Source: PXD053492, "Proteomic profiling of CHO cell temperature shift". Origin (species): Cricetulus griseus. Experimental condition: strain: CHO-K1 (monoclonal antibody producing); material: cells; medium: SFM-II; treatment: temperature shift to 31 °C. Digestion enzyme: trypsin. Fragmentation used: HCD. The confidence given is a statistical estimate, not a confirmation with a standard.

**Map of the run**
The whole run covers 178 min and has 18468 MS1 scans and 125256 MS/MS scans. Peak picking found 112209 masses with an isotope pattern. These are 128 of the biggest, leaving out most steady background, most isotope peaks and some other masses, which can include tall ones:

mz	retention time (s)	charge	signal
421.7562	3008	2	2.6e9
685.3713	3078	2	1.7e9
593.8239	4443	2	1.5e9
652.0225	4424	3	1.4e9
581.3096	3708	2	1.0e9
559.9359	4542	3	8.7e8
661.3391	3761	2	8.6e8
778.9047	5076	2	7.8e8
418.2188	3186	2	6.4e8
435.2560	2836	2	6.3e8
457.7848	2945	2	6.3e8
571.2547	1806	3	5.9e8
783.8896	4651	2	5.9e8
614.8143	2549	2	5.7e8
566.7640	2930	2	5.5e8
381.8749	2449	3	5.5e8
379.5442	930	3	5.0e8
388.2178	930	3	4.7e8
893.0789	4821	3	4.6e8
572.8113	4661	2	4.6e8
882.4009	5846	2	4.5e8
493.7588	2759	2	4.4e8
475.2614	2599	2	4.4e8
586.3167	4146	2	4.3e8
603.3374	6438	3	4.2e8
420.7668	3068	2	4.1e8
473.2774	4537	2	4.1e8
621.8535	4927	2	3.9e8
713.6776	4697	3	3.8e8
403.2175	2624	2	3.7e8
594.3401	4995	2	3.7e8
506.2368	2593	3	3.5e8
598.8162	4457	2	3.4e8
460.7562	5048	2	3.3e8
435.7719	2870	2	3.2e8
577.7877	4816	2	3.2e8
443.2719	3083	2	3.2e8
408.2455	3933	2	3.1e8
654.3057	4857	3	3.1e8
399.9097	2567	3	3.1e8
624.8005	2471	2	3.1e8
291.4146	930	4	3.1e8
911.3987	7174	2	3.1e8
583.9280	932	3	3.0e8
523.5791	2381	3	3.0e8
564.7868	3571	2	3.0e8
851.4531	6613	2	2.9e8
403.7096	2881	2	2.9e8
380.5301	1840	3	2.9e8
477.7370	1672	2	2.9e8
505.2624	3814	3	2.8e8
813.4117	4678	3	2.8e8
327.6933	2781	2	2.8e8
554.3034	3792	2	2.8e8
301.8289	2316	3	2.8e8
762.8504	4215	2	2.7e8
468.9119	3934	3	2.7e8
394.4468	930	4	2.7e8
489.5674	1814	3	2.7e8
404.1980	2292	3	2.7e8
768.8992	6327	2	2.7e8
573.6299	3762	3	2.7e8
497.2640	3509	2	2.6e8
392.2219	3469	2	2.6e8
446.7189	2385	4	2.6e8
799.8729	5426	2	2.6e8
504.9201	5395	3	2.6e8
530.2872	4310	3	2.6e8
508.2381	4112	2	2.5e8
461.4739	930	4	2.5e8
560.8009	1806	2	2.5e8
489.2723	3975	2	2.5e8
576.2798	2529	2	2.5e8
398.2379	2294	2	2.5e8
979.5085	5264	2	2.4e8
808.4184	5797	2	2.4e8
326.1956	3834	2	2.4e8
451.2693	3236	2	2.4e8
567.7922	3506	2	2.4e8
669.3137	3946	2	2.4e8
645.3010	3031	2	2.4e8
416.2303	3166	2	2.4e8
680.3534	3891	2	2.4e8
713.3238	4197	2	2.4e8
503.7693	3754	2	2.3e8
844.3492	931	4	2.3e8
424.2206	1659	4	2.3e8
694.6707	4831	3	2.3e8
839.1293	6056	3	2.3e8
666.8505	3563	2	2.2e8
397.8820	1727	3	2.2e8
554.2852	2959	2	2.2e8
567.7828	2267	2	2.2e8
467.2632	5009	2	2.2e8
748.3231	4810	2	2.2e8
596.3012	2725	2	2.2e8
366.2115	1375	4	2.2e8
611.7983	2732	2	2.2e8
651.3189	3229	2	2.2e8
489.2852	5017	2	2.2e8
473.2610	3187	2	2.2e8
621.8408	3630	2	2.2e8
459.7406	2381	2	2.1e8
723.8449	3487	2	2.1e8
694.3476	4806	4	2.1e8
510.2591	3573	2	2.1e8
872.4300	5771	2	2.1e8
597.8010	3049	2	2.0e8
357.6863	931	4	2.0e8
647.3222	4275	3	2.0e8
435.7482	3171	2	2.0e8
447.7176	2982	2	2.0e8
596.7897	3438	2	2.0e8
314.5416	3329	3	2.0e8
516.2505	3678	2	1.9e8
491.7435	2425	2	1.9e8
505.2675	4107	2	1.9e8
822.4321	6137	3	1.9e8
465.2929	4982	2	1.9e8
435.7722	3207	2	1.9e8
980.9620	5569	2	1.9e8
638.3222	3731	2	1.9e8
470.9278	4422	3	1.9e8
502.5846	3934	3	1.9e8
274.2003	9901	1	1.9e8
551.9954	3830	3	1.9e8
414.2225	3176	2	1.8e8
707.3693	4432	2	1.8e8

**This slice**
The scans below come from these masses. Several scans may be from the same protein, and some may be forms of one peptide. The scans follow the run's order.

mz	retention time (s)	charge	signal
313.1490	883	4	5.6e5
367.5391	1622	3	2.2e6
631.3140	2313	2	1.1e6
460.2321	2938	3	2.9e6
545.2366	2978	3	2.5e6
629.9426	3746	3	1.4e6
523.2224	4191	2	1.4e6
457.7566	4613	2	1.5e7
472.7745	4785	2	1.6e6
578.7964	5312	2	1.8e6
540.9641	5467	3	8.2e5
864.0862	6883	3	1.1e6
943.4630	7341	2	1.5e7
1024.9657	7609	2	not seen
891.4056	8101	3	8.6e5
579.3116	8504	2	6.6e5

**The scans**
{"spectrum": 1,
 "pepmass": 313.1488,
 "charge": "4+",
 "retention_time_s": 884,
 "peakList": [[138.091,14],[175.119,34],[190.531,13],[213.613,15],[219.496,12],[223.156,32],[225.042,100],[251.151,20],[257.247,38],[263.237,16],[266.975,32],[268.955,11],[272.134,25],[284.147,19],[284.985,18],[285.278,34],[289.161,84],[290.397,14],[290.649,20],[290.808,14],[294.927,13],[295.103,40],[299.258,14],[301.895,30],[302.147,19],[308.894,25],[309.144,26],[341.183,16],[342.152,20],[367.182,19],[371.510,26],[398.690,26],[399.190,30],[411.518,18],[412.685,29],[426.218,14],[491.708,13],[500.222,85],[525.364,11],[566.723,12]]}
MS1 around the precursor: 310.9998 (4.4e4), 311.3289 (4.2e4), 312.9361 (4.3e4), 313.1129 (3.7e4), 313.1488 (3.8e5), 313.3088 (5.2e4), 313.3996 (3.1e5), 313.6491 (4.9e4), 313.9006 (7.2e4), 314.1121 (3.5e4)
Best hit: HLC[+57.0215]RPC[+57.0215]HNR (0.99)
From: LIM and senescent cell antigen-like-containing domain protein (I79_010647, G3HJ13)
Identified fragments:
y1: 175.119
y3²⁺: 213.613
a2: 223.156
b2: 251.151
y2-NH3: 272.134
b4²⁺: 284.147
y2: 289.161
parent-NH3⁴⁺: 308.894
parent-NH3⁴⁺ 13C: 309.144
y5²⁺: 342.152
y8³⁺: 371.510
b6²⁺: 412.685
y3: 426.218
y7-NH3²⁺: 491.708
y7²⁺: 500.222

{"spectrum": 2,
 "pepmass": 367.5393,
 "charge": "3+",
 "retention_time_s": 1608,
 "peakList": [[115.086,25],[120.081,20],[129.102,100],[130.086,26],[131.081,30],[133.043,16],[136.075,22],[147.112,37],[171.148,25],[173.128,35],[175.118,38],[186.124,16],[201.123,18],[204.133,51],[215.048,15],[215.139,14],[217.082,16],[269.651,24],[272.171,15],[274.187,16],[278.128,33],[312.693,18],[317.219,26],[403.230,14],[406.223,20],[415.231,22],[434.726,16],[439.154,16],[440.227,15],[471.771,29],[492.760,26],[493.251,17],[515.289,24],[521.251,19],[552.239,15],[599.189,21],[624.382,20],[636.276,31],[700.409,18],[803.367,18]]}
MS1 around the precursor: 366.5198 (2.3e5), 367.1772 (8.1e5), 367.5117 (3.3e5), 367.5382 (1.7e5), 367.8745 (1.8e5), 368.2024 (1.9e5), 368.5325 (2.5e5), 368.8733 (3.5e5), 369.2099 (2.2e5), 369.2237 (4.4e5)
Best hit: ASLENSVKPR (0.99)
From: Elongation of very long chain fatty acids protein 5 (Elovl5, G3I5G5)
Identified fragments:
a2: 131.081
y1: 175.118
y2: 272.171
y8²⁺: 471.771
y9²⁺: 515.289
y6: 700.409

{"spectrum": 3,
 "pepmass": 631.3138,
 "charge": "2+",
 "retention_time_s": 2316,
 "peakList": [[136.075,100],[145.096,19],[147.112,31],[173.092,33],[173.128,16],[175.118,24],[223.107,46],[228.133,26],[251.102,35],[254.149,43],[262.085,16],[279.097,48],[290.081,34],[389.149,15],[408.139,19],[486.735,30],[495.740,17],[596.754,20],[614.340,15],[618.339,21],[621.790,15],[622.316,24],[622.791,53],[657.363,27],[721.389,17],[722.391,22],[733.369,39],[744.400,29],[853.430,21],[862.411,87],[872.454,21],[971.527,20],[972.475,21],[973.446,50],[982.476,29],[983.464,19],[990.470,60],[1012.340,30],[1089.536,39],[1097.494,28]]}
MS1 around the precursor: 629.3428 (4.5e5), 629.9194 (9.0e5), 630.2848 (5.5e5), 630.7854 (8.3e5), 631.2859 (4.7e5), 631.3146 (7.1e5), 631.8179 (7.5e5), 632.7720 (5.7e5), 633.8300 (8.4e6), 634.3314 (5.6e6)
Best hit: ATVQEDTEQLK (0.99)
From: Activity-dependent neuroprotector homeobox protein (Adnp, G3HEU6)
Identified fragments:
a2: 145.096
y1: 147.112
b2: 173.092
internal-VQ: 228.133
b3-H2O: 254.149
y8-H2O²⁺: 486.735
y8²⁺: 495.740
y5: 618.339
y6: 733.369
y7: 862.411
y8-NH3: 973.446
y8: 990.470
y9: 1089.536
Probably co-isolated: C[+57.0215]EVQSPGQSLR, 2+, precursor 630.80. Ions: y1 175.118, b2 290.081, b3 389.149, y6 657.363, y7 744.400, y8 872.454, y9 971.527

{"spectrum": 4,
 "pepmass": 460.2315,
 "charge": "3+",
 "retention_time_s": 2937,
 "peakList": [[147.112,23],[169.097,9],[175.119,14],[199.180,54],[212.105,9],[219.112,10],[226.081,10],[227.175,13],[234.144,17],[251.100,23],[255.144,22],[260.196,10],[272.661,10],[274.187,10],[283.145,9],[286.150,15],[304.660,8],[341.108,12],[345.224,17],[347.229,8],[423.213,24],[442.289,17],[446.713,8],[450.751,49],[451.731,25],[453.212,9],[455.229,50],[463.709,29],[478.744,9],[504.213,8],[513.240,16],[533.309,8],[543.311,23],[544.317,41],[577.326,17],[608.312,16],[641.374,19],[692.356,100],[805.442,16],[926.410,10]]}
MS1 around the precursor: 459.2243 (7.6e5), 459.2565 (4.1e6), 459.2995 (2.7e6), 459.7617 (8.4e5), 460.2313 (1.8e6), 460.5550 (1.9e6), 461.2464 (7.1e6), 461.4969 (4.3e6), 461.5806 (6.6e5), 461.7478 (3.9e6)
Best hit: ERHPGSFDVVHV (0.60)
From: Small ribosomal subunit protein eS4 (RPS4, P47961), if the peptide is right
Identified fragments:
b3²⁺: 212.105
y2: 255.144
b2: 286.150
b3: 423.213
b8²⁺: 463.709
y9²⁺: 478.744
b9²⁺: 513.240
b8: 926.410

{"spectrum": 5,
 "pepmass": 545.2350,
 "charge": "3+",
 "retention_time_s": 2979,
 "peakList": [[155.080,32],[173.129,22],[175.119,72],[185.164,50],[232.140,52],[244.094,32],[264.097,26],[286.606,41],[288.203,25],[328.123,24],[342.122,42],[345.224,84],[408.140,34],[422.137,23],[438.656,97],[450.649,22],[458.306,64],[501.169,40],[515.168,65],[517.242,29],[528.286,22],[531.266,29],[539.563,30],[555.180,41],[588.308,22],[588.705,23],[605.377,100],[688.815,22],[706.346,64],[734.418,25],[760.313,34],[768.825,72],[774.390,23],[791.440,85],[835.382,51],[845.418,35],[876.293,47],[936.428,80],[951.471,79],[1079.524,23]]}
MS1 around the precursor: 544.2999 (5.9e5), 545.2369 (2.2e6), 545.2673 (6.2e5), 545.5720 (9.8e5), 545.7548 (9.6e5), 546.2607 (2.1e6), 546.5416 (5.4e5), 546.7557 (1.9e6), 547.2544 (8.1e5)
Best hit: PC[+57.0215]C[+57.0215]HQC[+57.0215]GEFIIGR (0.99)
From: LIM and senescent cell antigen-like-containing domain protein (I79_010647, G3HJ13)
Identified fragments:
y1: 175.119
y2: 232.140
b5²⁺: 342.122
y3: 345.224
b6²⁺: 422.137
b7²⁺: 450.649
y4: 458.306
b8²⁺: 515.168
y9-H2O²⁺: 531.266
parent-NH3³⁺: 539.563
b4: 555.180
b9²⁺: 588.705
y5: 605.377
y11²⁺: 688.815
y6: 734.418
y12-NH3²⁺: 760.313
y12²⁺: 768.825
y7: 791.440
y8: 951.471
y9: 1079.524

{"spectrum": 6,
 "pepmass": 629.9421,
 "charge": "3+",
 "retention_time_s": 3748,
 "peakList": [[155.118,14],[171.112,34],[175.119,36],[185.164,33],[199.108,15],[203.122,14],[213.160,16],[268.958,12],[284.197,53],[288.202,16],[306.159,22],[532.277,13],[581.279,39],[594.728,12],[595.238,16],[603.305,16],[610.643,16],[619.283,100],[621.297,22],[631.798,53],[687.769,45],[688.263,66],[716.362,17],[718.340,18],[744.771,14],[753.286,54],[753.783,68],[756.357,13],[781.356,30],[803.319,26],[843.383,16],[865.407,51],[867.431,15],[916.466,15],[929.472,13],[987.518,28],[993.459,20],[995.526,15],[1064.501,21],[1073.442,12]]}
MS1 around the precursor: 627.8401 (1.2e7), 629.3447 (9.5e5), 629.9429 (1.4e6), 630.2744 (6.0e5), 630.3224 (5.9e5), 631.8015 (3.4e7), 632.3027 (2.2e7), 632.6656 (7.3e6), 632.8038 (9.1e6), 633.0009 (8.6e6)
Best hit: GIIVMGEDDDSHPSEMR (0.99)
From: PITH domain-containing protein 1 (Pithd1, A0A8C2LSI7)
Identified fragments:
b2: 171.112
y1: 175.119
b3: 284.197
y2: 306.159
y10²⁺: 594.728
y5: 619.283
y12²⁺: 687.769
y13-NH3²⁺: 744.771
y13²⁺: 753.286
y13²⁺ 13C: 753.783
y6: 756.357
y7: 843.383
y9: 1073.442

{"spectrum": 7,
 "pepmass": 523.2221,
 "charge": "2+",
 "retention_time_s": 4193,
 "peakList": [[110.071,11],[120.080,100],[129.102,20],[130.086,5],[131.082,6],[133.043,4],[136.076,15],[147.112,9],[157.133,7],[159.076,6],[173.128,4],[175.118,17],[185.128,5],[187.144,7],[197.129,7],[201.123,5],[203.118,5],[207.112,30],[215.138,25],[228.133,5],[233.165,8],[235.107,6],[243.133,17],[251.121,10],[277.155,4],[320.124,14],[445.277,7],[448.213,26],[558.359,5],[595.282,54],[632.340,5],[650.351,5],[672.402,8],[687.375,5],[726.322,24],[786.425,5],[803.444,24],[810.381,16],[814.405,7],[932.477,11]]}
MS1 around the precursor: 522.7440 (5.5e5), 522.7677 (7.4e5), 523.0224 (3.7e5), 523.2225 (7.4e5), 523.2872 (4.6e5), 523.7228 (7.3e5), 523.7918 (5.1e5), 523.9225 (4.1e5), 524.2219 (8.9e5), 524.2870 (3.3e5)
Best hit: GDFMFSADR (0.99)
From: Uracil phosphoribosyltransferase homolog (Uprt, A0A8C2LBP5)
Identified fragments:
immonium F: 120.080
internal-SA-CO: 131.082
internal-SA: 159.076
y1: 175.118
internal-FS-CO: 207.112
internal-FS: 235.107
b3: 320.124
y4: 448.213
y5: 595.282
y6: 726.322

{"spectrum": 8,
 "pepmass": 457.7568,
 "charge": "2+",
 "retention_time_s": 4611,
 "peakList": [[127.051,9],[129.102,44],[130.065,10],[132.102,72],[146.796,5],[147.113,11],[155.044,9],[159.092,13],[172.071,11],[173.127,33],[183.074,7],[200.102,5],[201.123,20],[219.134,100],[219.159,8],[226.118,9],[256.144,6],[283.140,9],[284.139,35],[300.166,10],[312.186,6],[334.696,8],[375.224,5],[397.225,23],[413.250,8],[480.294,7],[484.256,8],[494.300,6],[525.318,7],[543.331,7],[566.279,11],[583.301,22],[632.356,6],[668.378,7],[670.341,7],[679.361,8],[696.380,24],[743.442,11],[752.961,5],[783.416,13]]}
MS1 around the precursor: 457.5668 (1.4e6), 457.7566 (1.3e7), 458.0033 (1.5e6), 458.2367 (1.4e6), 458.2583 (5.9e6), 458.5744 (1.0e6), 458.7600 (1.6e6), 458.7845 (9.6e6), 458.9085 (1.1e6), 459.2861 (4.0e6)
Best hit: GNKPWISL (0.99)
From: Small ribosomal subunit protein eS4 (RPS4, P47961)
Identified fragments:
y1: 132.102
b2-NH3: 155.044
immonium W: 159.092
b2: 172.071
y2-H2O: 201.123
y2: 219.134
internal-PW-CO: 256.144
b3-NH3: 283.140
internal-PW: 284.139
b3: 300.166
internal-PWI: 397.225
internal-PWIS: 484.256
internal-KPWI: 525.318
b5-NH3: 566.279
b5: 583.301
b6-NH3: 679.361
b6: 696.380
y6: 743.442
b7: 783.416

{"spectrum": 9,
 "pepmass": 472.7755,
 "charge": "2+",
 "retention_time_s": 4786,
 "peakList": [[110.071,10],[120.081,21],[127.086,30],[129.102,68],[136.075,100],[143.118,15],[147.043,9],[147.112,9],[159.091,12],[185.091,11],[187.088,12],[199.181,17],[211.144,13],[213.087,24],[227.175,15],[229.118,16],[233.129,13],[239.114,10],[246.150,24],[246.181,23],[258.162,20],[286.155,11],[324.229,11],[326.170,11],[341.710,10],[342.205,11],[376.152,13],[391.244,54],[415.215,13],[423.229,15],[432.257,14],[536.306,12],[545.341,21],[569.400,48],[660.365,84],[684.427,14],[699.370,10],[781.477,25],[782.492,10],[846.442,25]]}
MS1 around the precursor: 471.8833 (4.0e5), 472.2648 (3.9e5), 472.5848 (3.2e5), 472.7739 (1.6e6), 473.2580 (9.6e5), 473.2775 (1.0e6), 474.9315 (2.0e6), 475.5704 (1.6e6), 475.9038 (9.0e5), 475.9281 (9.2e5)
Best hit: YPDPLIKV (0.95)
From: Small ribosomal subunit protein eS4 (RPS4, P47961)
Identified fragments:
immonium Y: 136.075
a2: 233.129
y2: 246.181
internal-PLI: 324.229
internal-DPL: 326.170
b3: 376.152
y7²⁺: 391.244
internal-PDPLI: 536.306
y5: 569.400
y6: 684.427
b6: 699.370
y7: 781.477

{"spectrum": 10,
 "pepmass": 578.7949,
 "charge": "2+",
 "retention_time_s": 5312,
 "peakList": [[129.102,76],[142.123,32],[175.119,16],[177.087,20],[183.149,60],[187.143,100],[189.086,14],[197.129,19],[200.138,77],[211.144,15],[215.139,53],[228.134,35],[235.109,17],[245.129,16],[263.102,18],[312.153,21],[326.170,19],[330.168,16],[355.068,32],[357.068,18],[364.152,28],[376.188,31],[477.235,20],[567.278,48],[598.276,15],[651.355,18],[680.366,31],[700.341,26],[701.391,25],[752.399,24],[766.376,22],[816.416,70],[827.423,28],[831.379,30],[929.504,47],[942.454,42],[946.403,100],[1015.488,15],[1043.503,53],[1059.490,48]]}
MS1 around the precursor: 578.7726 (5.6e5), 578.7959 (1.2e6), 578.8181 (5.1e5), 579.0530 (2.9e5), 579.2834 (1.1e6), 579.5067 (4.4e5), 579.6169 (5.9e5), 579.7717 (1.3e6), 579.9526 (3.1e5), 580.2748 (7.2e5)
Best hit: ITDFIKFDTG (0.99)
From: Small ribosomal subunit protein eS4 (RPS4, P47961)
Identified fragments:
y2: 177.087
a2: 187.143
b2-H2O: 197.129
b2: 215.139
b3-H2O: 312.153
b3: 330.168
internal-TDF: 364.152
internal-DFI: 376.188
b4: 477.235
y5: 567.278
y6: 680.366
b6-NH3: 701.391
y7: 827.423
y8: 942.454
y9: 1043.503

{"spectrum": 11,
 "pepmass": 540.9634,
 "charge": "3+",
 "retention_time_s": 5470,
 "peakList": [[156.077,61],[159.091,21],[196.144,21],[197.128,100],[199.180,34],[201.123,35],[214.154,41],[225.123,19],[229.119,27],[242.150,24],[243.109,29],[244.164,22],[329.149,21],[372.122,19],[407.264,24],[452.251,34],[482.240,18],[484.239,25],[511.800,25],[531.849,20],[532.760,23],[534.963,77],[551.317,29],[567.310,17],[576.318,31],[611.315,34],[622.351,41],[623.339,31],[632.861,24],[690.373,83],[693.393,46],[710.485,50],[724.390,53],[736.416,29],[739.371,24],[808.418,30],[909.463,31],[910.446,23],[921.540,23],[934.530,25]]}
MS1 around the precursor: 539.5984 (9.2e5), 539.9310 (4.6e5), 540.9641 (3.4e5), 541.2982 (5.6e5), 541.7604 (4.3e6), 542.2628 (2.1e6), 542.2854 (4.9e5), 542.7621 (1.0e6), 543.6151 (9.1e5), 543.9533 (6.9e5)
Best hit: QIDLETGKITDFIK (0.99)
From: Small ribosomal subunit protein eS4 (RPS4, P47961)
Identified fragments:
a2: 214.154
b2-NH3: 225.123
b2: 242.150
y3: 407.264
b4-H2O: 452.251
y9²⁺: 511.800
parent-H2O³⁺: 534.963
y10-H2O²⁺: 567.310
y10²⁺: 576.318
y5: 623.339
y11²⁺: 632.861
y12²⁺: 690.373
y6: 736.416
y8: 921.540

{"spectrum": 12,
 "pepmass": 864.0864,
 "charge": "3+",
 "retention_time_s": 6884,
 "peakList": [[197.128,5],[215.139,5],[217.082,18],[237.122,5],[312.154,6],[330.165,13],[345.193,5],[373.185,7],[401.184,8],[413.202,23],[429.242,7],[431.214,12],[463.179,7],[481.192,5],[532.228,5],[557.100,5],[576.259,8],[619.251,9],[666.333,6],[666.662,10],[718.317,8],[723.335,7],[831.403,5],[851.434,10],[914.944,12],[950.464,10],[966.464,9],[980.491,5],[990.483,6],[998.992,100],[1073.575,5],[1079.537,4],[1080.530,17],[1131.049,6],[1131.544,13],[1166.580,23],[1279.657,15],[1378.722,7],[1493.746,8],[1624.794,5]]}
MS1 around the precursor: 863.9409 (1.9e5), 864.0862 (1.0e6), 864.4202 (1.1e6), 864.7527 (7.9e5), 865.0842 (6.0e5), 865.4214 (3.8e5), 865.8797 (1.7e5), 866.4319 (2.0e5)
Best hit: TDITYPAGFMDVISIDKTGENFR (0.99)
From: Small ribosomal subunit protein eS4 (RPS4, P47961)
Identified fragments:
internal-IT-H2O: 197.128
internal-IT: 215.139
b2: 217.082
b3-H2O: 312.154
b3: 330.165
internal-PAGF: 373.185
b4-H2O: 413.202
b4: 431.214
b5-H2O: 576.259
internal-PAGFMD: 619.251
y6: 723.335
y7: 851.434
y16²⁺: 914.944
y17²⁺: 950.464
b9: 966.464
y18-NH3²⁺: 990.483
y18²⁺: 998.992
y9: 1079.537
y19²⁺: 1080.530
y20²⁺: 1131.049
y20²⁺ 13C: 1131.544
y10: 1166.580
y11: 1279.657
y12: 1378.722
y13: 1493.746
b15: 1624.794

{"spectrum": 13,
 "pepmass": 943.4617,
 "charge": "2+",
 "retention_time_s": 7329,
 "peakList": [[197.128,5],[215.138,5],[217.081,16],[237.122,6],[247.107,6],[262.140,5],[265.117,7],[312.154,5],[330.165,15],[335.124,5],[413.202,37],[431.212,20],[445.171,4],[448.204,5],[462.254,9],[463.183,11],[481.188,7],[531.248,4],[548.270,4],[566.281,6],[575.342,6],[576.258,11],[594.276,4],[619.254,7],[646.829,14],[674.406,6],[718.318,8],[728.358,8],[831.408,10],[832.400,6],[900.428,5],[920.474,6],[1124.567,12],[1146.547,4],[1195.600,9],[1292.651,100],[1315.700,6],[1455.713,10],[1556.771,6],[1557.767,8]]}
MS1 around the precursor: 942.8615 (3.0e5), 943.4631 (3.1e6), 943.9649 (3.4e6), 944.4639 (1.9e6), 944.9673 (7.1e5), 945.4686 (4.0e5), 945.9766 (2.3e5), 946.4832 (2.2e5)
Against scan 12, the neutral mass is about 704.33 Da lighter. The peaks in common include scan 12's b2, b3 and b4. Shifted by that mass, divided by the ion's charge: that scan's y10 to 462.254 (y4 here), y11 to 575.342 (y5 here), y12 to 674.406 (y6 here), y18²⁺ to 646.829 (y12²⁺ here), y19²⁺ to 728.358 (y13²⁺ here).
Best hit: TDITYPAGFMDVISIDK (0.99)
From: Small ribosomal subunit protein eS4 (RPS4, P47961)
Identified fragments:
internal-IT-H2O: 197.128
internal-IT: 215.138
b2: 217.081
internal-TY-CO: 237.122
internal-TY-H2O: 247.107
y2: 262.140
internal-TY: 265.117
b3-H2O: 312.154
b3: 330.165
b4-H2O: 413.202
b4: 431.212
y4: 462.254
a5: 566.281
y5: 575.342
b5: 594.276
internal-PAGFMD: 619.254
y12²⁺: 646.829
y6: 674.406
y13²⁺: 728.358
y8: 920.474
y10: 1124.567
y11: 1195.600
y12: 1292.651
y13: 1455.713
y14: 1556.771
y14 13C: 1557.767

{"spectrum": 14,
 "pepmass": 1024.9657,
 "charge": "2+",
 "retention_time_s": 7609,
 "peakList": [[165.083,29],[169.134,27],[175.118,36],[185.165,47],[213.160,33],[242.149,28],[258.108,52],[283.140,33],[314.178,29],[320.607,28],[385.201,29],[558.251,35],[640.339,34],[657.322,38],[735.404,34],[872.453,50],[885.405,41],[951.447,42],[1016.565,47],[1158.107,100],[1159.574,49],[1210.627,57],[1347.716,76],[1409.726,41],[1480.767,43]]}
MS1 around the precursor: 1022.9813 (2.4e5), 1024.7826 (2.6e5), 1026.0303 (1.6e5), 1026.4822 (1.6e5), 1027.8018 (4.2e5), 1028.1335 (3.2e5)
Best hit: unassigned

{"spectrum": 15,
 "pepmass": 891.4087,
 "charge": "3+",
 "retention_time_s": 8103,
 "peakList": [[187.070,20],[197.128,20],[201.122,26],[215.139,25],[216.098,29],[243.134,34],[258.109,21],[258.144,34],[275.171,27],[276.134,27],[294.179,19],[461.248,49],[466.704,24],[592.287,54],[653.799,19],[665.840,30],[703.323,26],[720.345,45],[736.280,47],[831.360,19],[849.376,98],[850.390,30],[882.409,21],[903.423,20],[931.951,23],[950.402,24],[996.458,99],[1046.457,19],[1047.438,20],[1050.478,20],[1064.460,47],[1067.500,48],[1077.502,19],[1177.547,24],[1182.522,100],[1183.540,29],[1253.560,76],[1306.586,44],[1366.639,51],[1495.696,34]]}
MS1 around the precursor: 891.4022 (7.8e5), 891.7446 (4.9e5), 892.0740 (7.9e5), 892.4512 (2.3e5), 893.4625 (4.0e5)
Best hit: FQDSEEITNIELADAFEQMWQK (0.99)
From: GPI-anchor transamidase (Pigk, A0A8C2LJB6)
Identified fragments:
internal-AD: 187.070
internal-IT-H2O: 197.128
internal-IT: 215.139
internal-TN: 216.098
internal-EI: 243.134
internal-EQ: 258.109
y2-NH3: 258.144
y2: 275.171
b2: 276.134
y3: 461.248
y4: 592.287
y5-NH3: 703.323
y5: 720.345
b6: 736.280
b7-H2O: 831.360
b7: 849.376
y15-H2O²⁺: 903.423
b8: 950.402
y7: 996.458
b9-H2O: 1046.457
b9-NH3: 1047.438
y8-NH3: 1050.478
b9: 1064.460
y8: 1067.500
b10: 1177.547
y9: 1182.522
y10: 1253.560
b11: 1306.586
y11: 1366.639
y12: 1495.696

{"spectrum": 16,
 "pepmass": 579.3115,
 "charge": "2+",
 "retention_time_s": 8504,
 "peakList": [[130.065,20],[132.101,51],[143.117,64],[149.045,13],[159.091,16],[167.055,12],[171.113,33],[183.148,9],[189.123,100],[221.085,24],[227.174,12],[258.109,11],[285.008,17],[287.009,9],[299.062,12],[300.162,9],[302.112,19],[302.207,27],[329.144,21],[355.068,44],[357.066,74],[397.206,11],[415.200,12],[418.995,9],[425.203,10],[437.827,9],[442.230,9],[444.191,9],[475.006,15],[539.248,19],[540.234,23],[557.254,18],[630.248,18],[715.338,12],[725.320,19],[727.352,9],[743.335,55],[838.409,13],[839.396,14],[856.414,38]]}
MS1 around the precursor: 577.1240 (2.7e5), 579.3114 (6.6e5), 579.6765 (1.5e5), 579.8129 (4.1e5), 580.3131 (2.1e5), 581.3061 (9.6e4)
Best hit: QEAIDWLLGL (0.99)
From: RNA transcription, translation and transport factor protein (Rtraf, A0A061IJD8)
Identified fragments:
y1: 132.101
immonium W: 159.091
y2-H2O: 171.113
y2: 189.123
internal-LL: 227.174
b2: 258.109
internal-DW: 302.112
y3: 302.207
b3: 329.144
internal-IDW: 415.200
b4-NH3: 425.203
b4: 442.230
b5-H2O: 539.248
b5-NH3: 540.234
b5: 557.254
a6: 715.338
b6-H2O: 725.320
b6: 743.335
b7-H2O: 838.409
b7-NH3: 839.396
b7: 856.414

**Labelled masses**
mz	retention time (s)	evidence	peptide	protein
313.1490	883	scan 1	HLC[+57.0215]RPC[+57.0215]HNR	LIM and senescent cell antigen-like-containing domain protein (G3HJ13)
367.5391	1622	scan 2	ASLENSVKPR	Elovl5
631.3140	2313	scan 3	ATVQEDTEQLK	Adnp
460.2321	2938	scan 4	ERHPGSFDVVHV (uncertain)	RPS4, if the peptide is right
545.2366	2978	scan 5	PC[+57.0215]C[+57.0215]HQC[+57.0215]GEFIIGR	LIM and senescent cell antigen-like-containing domain protein (G3HJ13)
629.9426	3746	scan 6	GIIVMGEDDDSHPSEMR	Pithd1
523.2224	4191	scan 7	GDFMFSADR	Uprt
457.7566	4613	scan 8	GNKPWISL	RPS4
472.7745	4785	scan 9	YPDPLIKV	RPS4
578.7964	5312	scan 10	ITDFIKFDTG	RPS4
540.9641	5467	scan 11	QIDLETGKITDFIK	RPS4
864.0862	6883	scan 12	TDITYPAGFMDVISIDKTGENFR	RPS4
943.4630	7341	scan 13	TDITYPAGFMDVISIDK	RPS4
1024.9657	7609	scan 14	unknown	-
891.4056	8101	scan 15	FQDSEEITNIELADAFEQMWQK	Pigk
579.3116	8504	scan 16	QEAIDWLLGL	Rtraf

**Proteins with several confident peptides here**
- Scans 1 and 5: 2 peptides of LIM and senescent cell antigen-like-containing domain protein (I79_010647, G3HJ13). These scans cover residues 69-81 and 116-124 of its 325 residues.
- Scans 8, 9, 10, 11, 12 and 13: 6 peptides of Small ribosomal subunit protein eS4 (RPS4, P47961). These scans cover residues 78-100, 149-156, 161-178 and 231-238 of its 263 residues. Scan 4 may belong here too.